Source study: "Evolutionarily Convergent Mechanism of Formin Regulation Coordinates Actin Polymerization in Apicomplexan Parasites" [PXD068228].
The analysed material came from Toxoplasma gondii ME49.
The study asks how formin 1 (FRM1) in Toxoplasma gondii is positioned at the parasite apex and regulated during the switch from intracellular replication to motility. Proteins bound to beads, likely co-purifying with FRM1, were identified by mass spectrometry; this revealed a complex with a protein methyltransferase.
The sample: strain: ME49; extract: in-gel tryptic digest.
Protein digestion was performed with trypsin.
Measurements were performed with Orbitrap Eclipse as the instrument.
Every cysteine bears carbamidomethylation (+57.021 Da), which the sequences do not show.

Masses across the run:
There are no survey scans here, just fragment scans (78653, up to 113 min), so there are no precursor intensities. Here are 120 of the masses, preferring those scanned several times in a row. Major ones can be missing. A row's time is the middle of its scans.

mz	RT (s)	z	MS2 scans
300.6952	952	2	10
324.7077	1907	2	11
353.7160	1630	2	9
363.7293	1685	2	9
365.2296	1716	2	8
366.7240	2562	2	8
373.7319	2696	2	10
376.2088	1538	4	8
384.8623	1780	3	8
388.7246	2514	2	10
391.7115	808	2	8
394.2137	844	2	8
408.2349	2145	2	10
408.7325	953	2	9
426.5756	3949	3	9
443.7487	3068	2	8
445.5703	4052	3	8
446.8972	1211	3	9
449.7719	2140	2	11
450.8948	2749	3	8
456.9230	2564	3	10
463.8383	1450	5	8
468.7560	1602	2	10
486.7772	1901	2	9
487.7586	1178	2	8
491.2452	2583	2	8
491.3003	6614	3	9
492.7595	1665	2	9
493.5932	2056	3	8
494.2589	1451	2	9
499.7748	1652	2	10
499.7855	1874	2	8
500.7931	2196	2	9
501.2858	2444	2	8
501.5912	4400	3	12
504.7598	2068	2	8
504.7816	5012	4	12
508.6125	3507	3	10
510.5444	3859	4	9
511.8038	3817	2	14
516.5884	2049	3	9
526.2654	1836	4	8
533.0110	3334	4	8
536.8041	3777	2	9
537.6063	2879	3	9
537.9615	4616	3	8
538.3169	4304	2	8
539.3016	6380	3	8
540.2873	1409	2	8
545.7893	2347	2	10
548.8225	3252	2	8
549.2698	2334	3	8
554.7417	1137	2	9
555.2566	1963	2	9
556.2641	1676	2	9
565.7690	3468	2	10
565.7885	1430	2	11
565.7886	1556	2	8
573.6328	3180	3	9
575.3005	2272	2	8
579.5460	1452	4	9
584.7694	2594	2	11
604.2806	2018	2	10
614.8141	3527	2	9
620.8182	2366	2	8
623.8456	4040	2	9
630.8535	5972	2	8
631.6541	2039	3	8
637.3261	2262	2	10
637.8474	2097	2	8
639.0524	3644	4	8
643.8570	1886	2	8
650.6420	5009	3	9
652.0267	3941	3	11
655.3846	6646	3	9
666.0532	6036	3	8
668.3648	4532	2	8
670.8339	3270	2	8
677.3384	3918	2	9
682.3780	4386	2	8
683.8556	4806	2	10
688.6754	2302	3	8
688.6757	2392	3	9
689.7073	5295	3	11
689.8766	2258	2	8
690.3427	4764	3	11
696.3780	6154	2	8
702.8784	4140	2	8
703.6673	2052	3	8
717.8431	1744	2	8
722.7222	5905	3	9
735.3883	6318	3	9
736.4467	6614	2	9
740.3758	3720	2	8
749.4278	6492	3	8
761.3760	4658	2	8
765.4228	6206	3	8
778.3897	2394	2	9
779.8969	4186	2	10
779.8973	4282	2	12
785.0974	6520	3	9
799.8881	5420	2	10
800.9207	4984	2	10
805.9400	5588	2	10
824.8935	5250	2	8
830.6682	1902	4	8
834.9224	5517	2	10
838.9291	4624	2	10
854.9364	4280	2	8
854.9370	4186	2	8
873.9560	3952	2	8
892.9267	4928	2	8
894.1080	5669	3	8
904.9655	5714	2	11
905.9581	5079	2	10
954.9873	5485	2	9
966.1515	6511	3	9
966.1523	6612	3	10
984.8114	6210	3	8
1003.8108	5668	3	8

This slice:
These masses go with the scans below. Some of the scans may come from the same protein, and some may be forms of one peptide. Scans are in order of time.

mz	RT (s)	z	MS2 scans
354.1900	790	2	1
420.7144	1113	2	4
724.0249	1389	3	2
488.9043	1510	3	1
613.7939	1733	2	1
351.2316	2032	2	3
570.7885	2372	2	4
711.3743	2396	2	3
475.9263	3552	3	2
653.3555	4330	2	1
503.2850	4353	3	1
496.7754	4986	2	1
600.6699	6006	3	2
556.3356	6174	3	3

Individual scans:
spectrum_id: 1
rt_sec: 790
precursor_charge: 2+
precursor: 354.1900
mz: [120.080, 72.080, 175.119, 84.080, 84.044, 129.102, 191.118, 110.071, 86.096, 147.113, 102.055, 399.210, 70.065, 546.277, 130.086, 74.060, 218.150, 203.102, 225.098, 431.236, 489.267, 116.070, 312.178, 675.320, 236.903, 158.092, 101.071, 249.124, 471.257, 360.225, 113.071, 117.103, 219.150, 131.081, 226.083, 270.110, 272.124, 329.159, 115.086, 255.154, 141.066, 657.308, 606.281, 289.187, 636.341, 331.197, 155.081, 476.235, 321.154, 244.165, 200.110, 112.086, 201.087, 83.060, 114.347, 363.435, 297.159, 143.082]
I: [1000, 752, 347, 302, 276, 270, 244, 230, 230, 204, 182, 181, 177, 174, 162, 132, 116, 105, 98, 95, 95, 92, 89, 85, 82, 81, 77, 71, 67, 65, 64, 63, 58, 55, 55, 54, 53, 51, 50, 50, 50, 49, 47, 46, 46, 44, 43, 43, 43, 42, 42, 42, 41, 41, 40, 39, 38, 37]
Top candidate: AFEAAAK
Confidence: 99%
Could also be: none
Protein: Atp synthase F1, epsilon subunit, putative (TGME49_314820, A0A125YU38)
Assignments: 84.04 [Imm-E-H2O]; 84.08 [Imm-K-NH3]; 102.06 [Imm-E]; 120.08 [Imm-F]; 129.10 [y1-H2O]; 130.09 [y1-NH3]; 147.11 [y1]; 191.12 [a2]; 218.15 [y2]; 272.12 [int EAA]; 289.19 [y3]; 360.23 [y4]; 471.26 [y5-H2O]; 489.27 [y5]; 636.34 [y6]

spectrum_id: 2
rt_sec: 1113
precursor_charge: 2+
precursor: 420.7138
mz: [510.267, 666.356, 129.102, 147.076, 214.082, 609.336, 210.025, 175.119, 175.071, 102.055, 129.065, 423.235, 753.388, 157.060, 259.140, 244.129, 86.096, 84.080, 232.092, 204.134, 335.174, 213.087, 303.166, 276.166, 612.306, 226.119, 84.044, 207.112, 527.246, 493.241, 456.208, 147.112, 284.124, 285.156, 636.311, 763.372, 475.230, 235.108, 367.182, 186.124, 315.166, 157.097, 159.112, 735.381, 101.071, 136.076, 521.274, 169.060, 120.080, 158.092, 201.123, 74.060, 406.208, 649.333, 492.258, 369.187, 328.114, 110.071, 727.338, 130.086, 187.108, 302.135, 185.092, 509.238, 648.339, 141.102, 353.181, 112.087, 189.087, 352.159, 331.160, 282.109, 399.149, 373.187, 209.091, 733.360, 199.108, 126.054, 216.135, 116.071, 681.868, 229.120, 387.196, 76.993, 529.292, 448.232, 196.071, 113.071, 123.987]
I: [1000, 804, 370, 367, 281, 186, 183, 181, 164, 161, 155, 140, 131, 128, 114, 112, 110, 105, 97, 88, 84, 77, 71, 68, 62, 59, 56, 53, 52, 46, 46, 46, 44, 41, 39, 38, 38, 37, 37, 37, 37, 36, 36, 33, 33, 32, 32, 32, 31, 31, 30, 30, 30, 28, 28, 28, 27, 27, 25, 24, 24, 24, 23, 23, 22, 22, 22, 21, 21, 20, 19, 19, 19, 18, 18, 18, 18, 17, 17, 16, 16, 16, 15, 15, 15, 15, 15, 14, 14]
Top candidate: SSGVSFTR
Confidence: 99%
Could also be: none
Protein: Atp synthase F1, epsilon subunit, putative (TGME49_314820, A0A125YU38)
Assignments: 74.06 [Imm-T]; 112.09 [Imm-R-NH3]; 120.08 [Imm-F]; 129.10 [int GV-CO]; 147.08 [a2]; 157.06 [b2-H2O]; 157.10 [int GV]; 158.09 [y1-NH3]; 159.11 [int VS-CO]; 175.07 [b2]; 175.12 [y1]; 187.11 [int VS]; 207.11 [int SF-CO]; 214.08 [b3-H2O]; 226.12 [int SGV-H2O]; 232.09 [b3]; 235.11 [int SF]; 244.13 [int SGV]; 259.14 [y2-NH3]; 276.17 [y2]; 303.17 [a4]; 331.16 [b4]; 406.21 [y3-NH3]; 423.24 [y3]; 492.26 [y4-H2O]; 493.24 [y4-NH3]; 510.27 [y4]; 609.34 [y5]; 648.34 [y6-H2O]; 649.33 [y6-NH3]; 666.36 [y6]; 735.38 [y7-H2O]; 753.39 [y7]

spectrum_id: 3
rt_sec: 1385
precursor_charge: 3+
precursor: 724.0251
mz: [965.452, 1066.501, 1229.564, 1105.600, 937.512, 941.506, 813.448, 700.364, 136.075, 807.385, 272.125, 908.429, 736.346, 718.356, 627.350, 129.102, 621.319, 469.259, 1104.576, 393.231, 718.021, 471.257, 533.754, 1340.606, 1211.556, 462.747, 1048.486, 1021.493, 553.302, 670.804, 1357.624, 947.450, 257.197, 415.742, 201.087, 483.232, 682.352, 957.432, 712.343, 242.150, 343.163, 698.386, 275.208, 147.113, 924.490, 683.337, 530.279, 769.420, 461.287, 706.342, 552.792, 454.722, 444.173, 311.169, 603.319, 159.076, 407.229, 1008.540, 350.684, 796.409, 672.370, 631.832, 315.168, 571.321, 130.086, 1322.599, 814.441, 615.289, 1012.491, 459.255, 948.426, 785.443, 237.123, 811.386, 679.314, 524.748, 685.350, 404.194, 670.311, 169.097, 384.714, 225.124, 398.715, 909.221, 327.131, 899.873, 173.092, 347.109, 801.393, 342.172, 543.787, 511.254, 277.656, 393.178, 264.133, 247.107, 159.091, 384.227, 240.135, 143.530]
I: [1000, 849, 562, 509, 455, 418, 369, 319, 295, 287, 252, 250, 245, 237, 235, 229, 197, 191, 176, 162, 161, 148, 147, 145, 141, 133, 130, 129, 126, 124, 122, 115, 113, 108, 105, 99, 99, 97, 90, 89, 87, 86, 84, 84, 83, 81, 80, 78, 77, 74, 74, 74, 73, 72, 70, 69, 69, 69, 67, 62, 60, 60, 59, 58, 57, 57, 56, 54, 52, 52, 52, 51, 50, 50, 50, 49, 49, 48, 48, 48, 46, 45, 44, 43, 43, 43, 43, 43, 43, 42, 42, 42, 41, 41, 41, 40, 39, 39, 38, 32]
Top candidate: not identified

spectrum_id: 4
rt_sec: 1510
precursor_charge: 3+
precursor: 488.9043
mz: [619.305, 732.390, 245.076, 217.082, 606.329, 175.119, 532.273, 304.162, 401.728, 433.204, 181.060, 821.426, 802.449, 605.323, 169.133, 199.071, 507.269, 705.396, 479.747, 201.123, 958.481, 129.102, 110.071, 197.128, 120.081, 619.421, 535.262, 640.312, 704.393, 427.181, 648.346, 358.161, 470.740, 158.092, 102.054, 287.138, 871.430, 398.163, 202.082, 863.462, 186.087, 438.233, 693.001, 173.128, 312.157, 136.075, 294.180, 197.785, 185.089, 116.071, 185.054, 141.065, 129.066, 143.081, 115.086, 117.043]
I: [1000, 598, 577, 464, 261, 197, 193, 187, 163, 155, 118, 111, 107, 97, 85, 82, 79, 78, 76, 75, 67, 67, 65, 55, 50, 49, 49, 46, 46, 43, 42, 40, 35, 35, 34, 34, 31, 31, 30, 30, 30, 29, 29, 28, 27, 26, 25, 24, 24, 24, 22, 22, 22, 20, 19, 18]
Top candidate: ANSSFHSQVGQFR
Confidence: 99%
Could also be: none
Protein: PUB domain-containing protein (TGME49_209100, S8GKJ4)
Assignments: 110.07 [Imm-H]; 120.08 [Imm-F]; 158.09 [a2]; 175.12 [y1]; 186.09 [b2]; 470.74 [y8-H2O^2]; 479.75 [y8^2]; 507.27 [y4]; 606.33 [y5]; 640.31 [y11^2]; 821.43 [y7]; 958.48 [y8]
Probably mixed in: DELSVEER (2+), giving 245.08 [b2]; 304.16 [y2]; 358.16 [b3]; 433.20 [y3]; 532.27 [y4]; 619.31 [y5]; 732.39 [y6]

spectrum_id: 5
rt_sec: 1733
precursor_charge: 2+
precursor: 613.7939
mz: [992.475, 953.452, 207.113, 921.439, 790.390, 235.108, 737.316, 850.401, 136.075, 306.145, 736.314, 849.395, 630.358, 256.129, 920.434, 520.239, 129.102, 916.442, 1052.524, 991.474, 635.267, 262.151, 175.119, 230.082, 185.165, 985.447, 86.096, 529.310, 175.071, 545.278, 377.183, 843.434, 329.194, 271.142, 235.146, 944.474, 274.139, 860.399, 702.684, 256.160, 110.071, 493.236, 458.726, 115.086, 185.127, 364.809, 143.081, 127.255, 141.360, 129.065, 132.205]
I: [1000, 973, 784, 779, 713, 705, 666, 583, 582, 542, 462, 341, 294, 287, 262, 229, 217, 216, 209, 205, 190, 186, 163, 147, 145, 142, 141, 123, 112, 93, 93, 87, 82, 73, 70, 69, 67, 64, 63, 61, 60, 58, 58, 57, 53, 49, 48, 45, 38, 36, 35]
Top candidate: SSVYCTTVGPR
Confidence: 99%
Could also be: none
Protein: Histone deacetylase complex subunit Sin3 (SIN3, S8F5H9)
Assignments: 136.08 [Imm-Y]; 175.07 [b2]; 175.12 [y1]; 256.13 [b3-H2O]; 274.14 [b3]; 329.19 [y3]; 529.31 [y5]; 630.36 [y6]; 790.39 [y7]; 953.45 [y8]; 1052.52 [y9]

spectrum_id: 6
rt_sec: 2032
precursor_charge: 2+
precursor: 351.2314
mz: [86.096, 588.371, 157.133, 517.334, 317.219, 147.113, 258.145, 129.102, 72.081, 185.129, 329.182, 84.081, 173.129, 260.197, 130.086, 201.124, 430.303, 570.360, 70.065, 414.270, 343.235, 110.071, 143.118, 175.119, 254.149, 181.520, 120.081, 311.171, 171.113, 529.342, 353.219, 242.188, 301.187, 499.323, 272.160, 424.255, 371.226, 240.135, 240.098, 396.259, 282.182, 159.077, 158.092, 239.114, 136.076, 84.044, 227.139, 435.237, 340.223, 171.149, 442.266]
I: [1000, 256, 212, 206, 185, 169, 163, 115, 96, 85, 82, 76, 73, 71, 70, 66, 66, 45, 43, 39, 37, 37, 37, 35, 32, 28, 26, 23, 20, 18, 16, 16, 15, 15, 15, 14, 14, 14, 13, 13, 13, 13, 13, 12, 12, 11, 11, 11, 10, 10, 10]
Top candidate: LASLLGK
Confidence: 60%
Could also be: LASLGLK, probability 40%
The order of two neighbouring residues is in doubt.
Protein: Histone deacetylase complex subunit Sin3 (SIN3, S8F5H9), if the peptide is right
Assignments (top candidate): 84.08 [Imm-K-NH3]; 86.10 [Imm-L/I]; 129.10 [y1-H2O]; 130.09 [y1-NH3]; 143.12 [int LG-CO]; 147.11 [y1]; 157.13 [a2]; 159.08 [int AS]; 171.11 [int LG]; 173.13 [int SL-CO]; 185.13 [b2]; 201.12 [int SL]; 254.15 [b3-H2O]; 272.16 [b3]; 317.22 [y3]; 371.23 [int SLLG]; 430.30 [y4]; 499.32 [y5-H2O]; 517.33 [y5]; 570.36 [y6-H2O]; 588.37 [y6]

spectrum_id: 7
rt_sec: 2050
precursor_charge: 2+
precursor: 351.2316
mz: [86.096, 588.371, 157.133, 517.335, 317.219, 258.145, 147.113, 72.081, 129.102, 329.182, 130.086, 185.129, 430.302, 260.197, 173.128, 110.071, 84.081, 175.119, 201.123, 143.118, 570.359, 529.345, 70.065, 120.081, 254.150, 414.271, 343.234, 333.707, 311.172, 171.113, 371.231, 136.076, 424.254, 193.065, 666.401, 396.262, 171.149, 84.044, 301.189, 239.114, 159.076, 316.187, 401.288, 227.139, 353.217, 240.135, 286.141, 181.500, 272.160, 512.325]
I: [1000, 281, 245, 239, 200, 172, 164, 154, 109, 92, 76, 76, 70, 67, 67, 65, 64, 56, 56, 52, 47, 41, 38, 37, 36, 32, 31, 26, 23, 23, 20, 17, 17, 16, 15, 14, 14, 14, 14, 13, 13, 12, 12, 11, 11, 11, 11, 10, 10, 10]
Top candidate: LASLLGK
Confidence: 95%
Could also be: LASLGLK, probability 5%
The order of two neighbouring residues is in doubt.
Protein: Histone deacetylase complex subunit Sin3 (SIN3, S8F5H9)
Assignments (top candidate): 84.08 [Imm-K-NH3]; 86.10 [Imm-L/I]; 129.10 [y1-H2O]; 130.09 [y1-NH3]; 143.12 [int LG-CO]; 147.11 [y1]; 157.13 [a2]; 159.08 [int AS]; 171.11 [int LG]; 173.13 [int SL-CO]; 185.13 [b2]; 201.12 [int SL]; 254.15 [b3-H2O]; 272.16 [b3]; 317.22 [y3]; 371.23 [int SLLG]; 430.30 [y4]; 517.34 [y5]; 570.36 [y6-H2O]; 588.37 [y6]

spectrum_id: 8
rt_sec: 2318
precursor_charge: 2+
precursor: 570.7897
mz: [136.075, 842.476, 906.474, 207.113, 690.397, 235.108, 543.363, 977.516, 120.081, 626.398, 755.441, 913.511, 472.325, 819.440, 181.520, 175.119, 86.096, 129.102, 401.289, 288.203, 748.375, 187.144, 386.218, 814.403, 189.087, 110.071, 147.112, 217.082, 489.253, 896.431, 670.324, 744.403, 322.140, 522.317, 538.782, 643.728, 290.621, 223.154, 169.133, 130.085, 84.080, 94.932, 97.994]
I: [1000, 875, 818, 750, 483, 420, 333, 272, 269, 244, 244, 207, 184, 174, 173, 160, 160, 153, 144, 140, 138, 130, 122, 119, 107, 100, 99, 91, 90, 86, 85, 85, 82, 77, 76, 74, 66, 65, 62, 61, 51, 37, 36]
Top candidate: YASEM[Oxidation]AALLR
Confidence: 99%
Could also be: none
Protein: Atp synthase F1, epsilon subunit, putative (TGME49_314820, A0A125YU38)
Assignments: 86.10 [Imm-L/I]; 136.08 [Imm-Y]; 175.12 [y1]; 189.09 [int SE-CO]; 207.11 [a2]; 217.08 [int SE]; 235.11 [b2]; 288.20 [y2]; 322.14 [b3]; 401.29 [y3]; 472.33 [y4]; 489.25 [y9^2]; 543.36 [y5]; 626.40 [y6-CH4SO]; 690.40 [y6]; 755.44 [y7-CH4SO]; 819.44 [y7]; 842.48 [y8-CH4SO]; 906.47 [y8]; 913.51 [y9-CH4SO]; 977.52 [y9]

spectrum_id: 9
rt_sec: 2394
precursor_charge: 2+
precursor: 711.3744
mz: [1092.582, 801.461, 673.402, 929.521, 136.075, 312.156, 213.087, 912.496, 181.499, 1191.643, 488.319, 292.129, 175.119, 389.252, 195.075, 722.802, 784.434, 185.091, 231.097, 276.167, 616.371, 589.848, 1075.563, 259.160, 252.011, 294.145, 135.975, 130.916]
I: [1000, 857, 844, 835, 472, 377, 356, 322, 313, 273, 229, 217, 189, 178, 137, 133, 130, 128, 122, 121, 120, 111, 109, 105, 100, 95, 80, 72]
Top candidate: ETVYQQGQVLTR
Confidence: 99%
Could also be: none
Protein: Atp synthase F1, epsilon subunit, putative (TGME49_314820, A0A125YU38)
Assignments: 136.08 [Imm-Y]; 175.12 [y1]; 213.09 [b2-H2O]; 231.10 [b2]; 276.17 [y2]; 292.13 [int YQ]; 312.16 [b3-H2O]; 389.25 [y3]; 488.32 [y4]; 616.37 [y5]; 673.40 [y6]; 784.43 [y7-NH3]; 801.46 [y7]; 912.50 [y8-NH3]; 929.52 [y8]; 1075.56 [y9-NH3]; 1092.58 [y9]; 1191.64 [y10]

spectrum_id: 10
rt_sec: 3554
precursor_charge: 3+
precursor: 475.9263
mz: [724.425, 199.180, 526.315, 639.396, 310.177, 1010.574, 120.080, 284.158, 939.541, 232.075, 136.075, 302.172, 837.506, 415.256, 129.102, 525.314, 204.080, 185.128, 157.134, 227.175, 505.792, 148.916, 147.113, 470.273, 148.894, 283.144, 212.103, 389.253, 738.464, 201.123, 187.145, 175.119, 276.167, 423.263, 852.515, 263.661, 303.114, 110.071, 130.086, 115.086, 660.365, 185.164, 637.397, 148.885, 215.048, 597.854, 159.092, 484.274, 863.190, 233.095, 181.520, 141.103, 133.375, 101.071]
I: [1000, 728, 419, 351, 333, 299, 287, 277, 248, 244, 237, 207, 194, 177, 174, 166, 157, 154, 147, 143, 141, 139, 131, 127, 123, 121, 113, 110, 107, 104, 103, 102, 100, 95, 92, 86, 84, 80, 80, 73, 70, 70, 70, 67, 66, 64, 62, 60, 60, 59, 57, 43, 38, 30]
Top candidate: ACALASNVLHLTR
Confidence: 99%
Could also be: none
Protein: Histone deacetylase complex subunit Sin3 (SIN3, S8F5H9)
Assignments: 110.07 [Imm-H]; 175.12 [y1]; 204.08 [a2]; 232.08 [b2]; 263.66 [y4^2]; 276.17 [y2]; 303.11 [b3]; 389.25 [y3]; 470.27 [y8^2]; 505.79 [y9^2]; 526.32 [y4]; 597.85 [y11^2]; 639.40 [y5]; 738.46 [y6]; 852.52 [y7]; 939.54 [y8]; 1010.57 [y9]

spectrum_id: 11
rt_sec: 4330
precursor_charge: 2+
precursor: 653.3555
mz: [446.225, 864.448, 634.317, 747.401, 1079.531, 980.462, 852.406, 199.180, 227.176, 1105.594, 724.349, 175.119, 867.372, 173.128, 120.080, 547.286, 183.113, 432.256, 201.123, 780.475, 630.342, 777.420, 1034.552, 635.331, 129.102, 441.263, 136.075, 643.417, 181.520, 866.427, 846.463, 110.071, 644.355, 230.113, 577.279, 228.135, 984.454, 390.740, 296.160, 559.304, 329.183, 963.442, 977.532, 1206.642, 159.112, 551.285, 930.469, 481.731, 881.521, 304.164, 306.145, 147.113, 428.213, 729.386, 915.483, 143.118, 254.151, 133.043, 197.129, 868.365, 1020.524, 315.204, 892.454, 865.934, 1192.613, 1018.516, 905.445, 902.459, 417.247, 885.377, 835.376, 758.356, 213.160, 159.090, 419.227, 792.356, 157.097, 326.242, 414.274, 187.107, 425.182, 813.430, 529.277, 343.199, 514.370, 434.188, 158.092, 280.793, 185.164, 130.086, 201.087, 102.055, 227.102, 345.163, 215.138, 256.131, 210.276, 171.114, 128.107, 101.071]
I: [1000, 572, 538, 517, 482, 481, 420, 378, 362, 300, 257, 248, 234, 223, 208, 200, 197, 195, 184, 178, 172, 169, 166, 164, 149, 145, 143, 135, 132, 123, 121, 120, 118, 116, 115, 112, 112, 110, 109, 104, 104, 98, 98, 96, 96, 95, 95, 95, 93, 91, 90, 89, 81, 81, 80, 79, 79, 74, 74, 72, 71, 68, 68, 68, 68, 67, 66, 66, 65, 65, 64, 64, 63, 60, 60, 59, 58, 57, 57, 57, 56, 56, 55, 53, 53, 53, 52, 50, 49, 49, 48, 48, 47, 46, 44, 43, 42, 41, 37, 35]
Top candidate: LLVQQFCIER
Confidence: 99%
Could also be: none
Protein: Histone deacetylase complex subunit Sin3 (SIN3, S8F5H9)
Assignments: 101.07 [Imm-Q]; 102.06 [Imm-E]; 120.08 [Imm-F]; 133.04 [Imm-C(cam)]; 158.09 [y1-NH3]; 175.12 [y1]; 199.18 [a2]; 227.18 [b2]; 304.16 [y2]; 326.24 [b3]; 417.25 [y3]; 481.73 [y7-H2O^2]; 577.28 [y4]; 644.36 [parent-H2O^2]; 724.35 [y5]; 835.38 [y6-NH3]; 852.41 [y6]; 963.44 [y7-NH3]; 980.46 [y7]; 1079.53 [y8]; 1192.61 [y9]
Probably mixed in: LLPPTPSACSSVISDSVAR (3+), giving 432.26 [y4]; 547.29 [y5]; 634.32 [y6]; 747.40 [y7]

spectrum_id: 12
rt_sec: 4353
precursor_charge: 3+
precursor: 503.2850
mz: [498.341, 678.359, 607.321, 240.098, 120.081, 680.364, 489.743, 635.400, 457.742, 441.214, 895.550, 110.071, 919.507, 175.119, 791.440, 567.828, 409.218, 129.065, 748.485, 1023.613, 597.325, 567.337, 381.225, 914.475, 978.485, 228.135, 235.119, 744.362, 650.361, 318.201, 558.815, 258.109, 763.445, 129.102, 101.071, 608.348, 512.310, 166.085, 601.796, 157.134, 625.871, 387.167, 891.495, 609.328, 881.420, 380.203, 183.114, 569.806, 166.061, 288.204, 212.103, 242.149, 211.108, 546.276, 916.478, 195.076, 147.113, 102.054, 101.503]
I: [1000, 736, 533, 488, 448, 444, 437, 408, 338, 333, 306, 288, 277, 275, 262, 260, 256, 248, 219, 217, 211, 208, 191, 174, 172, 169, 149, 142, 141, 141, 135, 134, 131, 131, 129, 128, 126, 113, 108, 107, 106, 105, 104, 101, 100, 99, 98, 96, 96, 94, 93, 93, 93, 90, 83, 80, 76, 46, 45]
Top candidate: EQVQQFLHPLLR
Confidence: 99%
Could also be: none
Protein: PUB domain-containing protein (TGME49_209100, S8GKJ4)
Assignments: 101.07 [Imm-Q]; 102.05 [a1]; 110.07 [Imm-H]; 120.08 [Imm-F]; 175.12 [y1]; 240.10 [b2-H2O]; 258.11 [b2]; 288.20 [y2]; 318.20 [y5^2]; 498.34 [y4]; 512.31 [y8^2]; 567.83 [y9-NH3^2]; 625.87 [y10^2]; 635.40 [y5]; 748.49 [y6]; 895.55 [y7]; 1023.61 [y8]

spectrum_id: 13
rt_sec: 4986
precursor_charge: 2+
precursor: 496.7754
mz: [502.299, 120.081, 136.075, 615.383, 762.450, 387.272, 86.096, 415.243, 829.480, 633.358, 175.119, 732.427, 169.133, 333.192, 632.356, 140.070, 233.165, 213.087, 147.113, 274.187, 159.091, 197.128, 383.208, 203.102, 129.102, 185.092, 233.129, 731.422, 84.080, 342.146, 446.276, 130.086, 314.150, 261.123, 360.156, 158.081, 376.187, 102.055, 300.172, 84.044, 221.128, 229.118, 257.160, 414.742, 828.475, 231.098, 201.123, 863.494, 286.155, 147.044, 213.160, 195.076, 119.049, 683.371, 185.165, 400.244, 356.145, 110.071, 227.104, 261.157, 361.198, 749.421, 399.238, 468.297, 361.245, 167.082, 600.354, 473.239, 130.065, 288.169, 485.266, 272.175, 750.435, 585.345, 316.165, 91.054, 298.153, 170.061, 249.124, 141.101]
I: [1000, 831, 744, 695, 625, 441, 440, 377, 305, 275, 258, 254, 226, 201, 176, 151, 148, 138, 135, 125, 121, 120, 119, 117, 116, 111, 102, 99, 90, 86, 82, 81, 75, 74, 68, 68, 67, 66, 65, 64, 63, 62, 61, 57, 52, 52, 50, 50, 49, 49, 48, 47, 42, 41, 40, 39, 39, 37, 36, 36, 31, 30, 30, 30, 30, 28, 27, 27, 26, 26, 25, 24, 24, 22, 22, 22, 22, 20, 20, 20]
Top candidate: ETFLDLVR
Confidence: 99%
Could also be: none
Protein: Aldehyde dehydrogenase (TGME49_264000, S8GMN9)
Assignments: 84.04 [Imm-E-H2O]; 86.10 [Imm-L/I]; 102.06 [a1]; 120.08 [Imm-F]; 175.12 [y1]; 185.17 [int LV-CO]; 201.12 [int LD-CO]; 203.10 [a2]; 213.09 [b2-H2O]; 213.16 [int LV]; 221.13 [int TF-CO]; 229.12 [int LD]; 231.10 [b2]; 249.12 [int TF]; 257.16 [y2-NH3]; 274.19 [y2]; 360.16 [b3-H2O]; 376.19 [int FLD]; 387.27 [y3]; 473.24 [b4-H2O]; 502.30 [y4]; 615.38 [y5]; 762.45 [y6]; 863.49 [y7]

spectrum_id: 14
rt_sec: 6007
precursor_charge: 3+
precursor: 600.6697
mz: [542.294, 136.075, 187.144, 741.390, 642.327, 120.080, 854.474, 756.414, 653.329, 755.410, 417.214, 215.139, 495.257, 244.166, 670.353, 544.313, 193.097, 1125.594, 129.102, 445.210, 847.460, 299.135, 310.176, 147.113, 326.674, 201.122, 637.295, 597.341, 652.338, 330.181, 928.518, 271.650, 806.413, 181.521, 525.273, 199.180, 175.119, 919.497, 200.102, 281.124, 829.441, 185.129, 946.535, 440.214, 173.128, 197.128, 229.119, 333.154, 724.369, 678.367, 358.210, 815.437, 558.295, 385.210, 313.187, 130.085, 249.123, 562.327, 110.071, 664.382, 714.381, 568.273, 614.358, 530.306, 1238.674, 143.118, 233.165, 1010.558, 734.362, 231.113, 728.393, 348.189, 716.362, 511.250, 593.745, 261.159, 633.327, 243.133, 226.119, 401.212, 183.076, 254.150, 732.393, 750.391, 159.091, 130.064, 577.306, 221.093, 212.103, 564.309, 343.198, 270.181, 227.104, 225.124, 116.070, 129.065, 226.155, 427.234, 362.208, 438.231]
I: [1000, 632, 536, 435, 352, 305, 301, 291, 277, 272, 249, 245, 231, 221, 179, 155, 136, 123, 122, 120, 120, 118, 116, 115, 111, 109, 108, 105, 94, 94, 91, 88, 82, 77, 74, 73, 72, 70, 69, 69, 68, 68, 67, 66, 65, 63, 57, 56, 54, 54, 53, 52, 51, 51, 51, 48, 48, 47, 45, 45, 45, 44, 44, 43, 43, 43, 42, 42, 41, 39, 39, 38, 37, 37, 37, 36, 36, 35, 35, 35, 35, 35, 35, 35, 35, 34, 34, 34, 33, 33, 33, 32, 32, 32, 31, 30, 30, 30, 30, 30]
Top candidate: TLFTVIDGVLAQPSNPK
Confidence: 99%
Could also be: none
Protein: PUB domain-containing protein (TGME49_209100, S8GKJ4)
Assignments: 120.08 [Imm-F]; 129.10 [y1-H2O]; 130.09 [y1-NH3]; 147.11 [y1]; 173.13 [int TV-CO]; 185.13 [int LA]; 187.14 [a2]; 197.13 [b2-H2O]; 200.10 [int AQ]; 201.12 [int TV]; 212.10 [int NP]; 215.14 [b2]; 226.12 [int QP]; 226.16 [y2-H2O]; 229.12 [int ID]; 231.11 [int FT-H2O]; 233.17 [int LF-CO]; 244.17 [y2]; 249.12 [int FT]; 261.16 [int LF]; 270.18 [int GVL]; 271.65 [y5^2]; 281.12 [int PSN-H2O]; 299.14 [int PSN]; 313.19 [int LAQ]; 326.67 [y6-H2O^2]; 330.18 [int FTV-H2O]; 348.19 [int FTV]; 358.21 [y3]; 362.21 [b3]; 385.21 [int VIDG]; 427.23 [y4-H2O]; 525.27 [y5-NH3]; 542.29 [y5]; 544.31 [b5-H2O]; 562.33 [b5]; 652.34 [y6-H2O]; 653.33 [y6-NH3]; 670.35 [y6]; 724.37 [y7-NH3]; 741.39 [y7]; 829.44 [b8-H2O]; 847.46 [b8]; 854.47 [y8]; 928.52 [b9-H2O]; 946.54 [b9]; 1010.56 [y10]; 1125.59 [y11]; 1238.67 [y12]

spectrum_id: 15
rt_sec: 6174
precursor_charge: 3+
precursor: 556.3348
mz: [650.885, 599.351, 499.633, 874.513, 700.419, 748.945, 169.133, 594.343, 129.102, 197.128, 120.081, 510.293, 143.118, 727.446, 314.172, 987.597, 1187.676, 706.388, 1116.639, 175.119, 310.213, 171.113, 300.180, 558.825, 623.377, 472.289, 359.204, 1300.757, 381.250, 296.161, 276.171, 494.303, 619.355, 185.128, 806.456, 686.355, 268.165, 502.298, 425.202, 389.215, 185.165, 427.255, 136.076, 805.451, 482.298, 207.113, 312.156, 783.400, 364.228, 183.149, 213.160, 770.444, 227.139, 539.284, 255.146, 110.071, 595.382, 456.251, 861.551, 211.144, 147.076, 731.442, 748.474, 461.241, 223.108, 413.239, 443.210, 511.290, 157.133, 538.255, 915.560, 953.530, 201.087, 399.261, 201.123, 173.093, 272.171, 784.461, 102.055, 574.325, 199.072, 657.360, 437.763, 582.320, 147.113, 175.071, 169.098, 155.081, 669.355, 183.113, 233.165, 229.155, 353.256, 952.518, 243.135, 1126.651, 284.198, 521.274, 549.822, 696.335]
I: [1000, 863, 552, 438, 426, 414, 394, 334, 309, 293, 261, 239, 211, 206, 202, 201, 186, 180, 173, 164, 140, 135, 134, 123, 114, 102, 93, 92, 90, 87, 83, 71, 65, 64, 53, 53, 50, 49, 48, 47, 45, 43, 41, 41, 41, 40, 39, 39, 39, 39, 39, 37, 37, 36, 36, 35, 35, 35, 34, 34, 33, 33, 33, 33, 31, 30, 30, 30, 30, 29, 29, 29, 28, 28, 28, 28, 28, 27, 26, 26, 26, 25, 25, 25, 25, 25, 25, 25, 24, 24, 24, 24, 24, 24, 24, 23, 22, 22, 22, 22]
Top candidate: VAPVLAEIFKPLVDR
Confidence: 99%
Could also be: none
Protein: Aldehyde dehydrogenase (TGME49_264000, S8GMN9)
Assignments: 102.06 [Imm-E]; 120.08 [Imm-F]; 143.12 [a2]; 157.13 [int LA-CO]; 169.10 [int AP]; 169.13 [int PV-CO]; 171.11 [b2]; 173.09 [int AE-CO]; 175.12 [y1]; 183.15 [int PL-CO]; 185.13 [int LA]; 185.17 [int VL-CO]; 197.13 [int PV]; 201.09 [int AE]; 211.14 [int PL]; 213.16 [int VL]; 243.14 [int EI]; 268.17 [b3]; 276.17 [int FK]; 284.20 [int VLA]; 296.16 [int LAE-H2O]; 300.18 [y5^2]; 310.21 [int PVL]; 314.17 [int LAE]; 364.23 [y6^2]; 381.25 [int APVL]; 389.22 [y3]; 413.24 [int VLAE]; 427.26 [int LAEI]; 437.76 [y7^2]; 461.24 [int AEIF]; 494.30 [y8^2]; 499.63 [y13^3]; 502.30 [y4]; 510.29 [int PVLAE]; 549.82 [y9-H2O^2]; 558.83 [y9^2]; 582.32 [y5-NH3]; 594.34 [y10^2]; 599.35 [y5]; 623.38 [int PVLAEI]; 650.89 [y11^2]; 700.42 [y12^2]; 727.45 [y6]; 748.95 [y13^2]; 784.46 [y14^2]; 874.51 [y7]; 987.60 [y8]; 1116.64 [y9]; 1187.68 [y10]; 1300.76 [y11]

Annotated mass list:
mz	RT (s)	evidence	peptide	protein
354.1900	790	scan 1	AFEAAAK	Atp synthase F1, epsilon subunit, putative (A0A125YU38)
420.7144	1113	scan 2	SSGVSFTR	Atp synthase F1, epsilon subunit, putative (A0A125YU38)
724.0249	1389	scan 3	unassigned	-
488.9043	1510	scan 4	ANSSFHSQVGQFR	PUB domain-containing protein (S8GKJ4)
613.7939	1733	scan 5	SSVYCTTVGPR	SIN3
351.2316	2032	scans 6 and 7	LASLLGK	SIN3
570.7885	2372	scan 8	YASEM[Oxidation]AALLR	Atp synthase F1, epsilon subunit, putative (A0A125YU38)
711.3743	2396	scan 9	ETVYQQGQVLTR	Atp synthase F1, epsilon subunit, putative (A0A125YU38)
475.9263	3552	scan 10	ACALASNVLHLTR	SIN3
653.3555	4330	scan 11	LLVQQFCIER	SIN3
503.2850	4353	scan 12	EQVQQFLHPLLR	PUB domain-containing protein (S8GKJ4)
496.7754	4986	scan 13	ETFLDLVR	Aldehyde dehydrogenase (S8GMN9)
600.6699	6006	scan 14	TLFTVIDGVLAQPSNPK	PUB domain-containing protein (S8GKJ4)
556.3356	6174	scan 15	VAPVLAEIFKPLVDR	Aldehyde dehydrogenase (S8GMN9)

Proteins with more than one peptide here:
- Scans 1, 2, 8 and 9: 4 peptides of Atp synthase F1, epsilon subunit, putative (TGME49_314820, A0A125YU38). These scans cover residues 4-21, 42-53 and 62-68 of its 73 residues.
- Scans 4, 12 and 14: 3 peptides of PUB domain-containing protein (TGME49_209100, S8GKJ4). These scans cover residues 186-202, 209-221 and 443-454 of its 631 residues.
- Scans 5, 7, 10 and 11: 4 peptides of Histone deacetylase complex subunit Sin3 (SIN3, S8F5H9). These scans cover residues 22-32, 178-187, 231-243 and 358-364 of its 769 residues. Scan 6 may belong here too.
- Scans 13 and 15: 2 peptides of Aldehyde dehydrogenase (TGME49_264000, S8GMN9). These scans cover residues 238-252 and 369-376 of its 624 residues.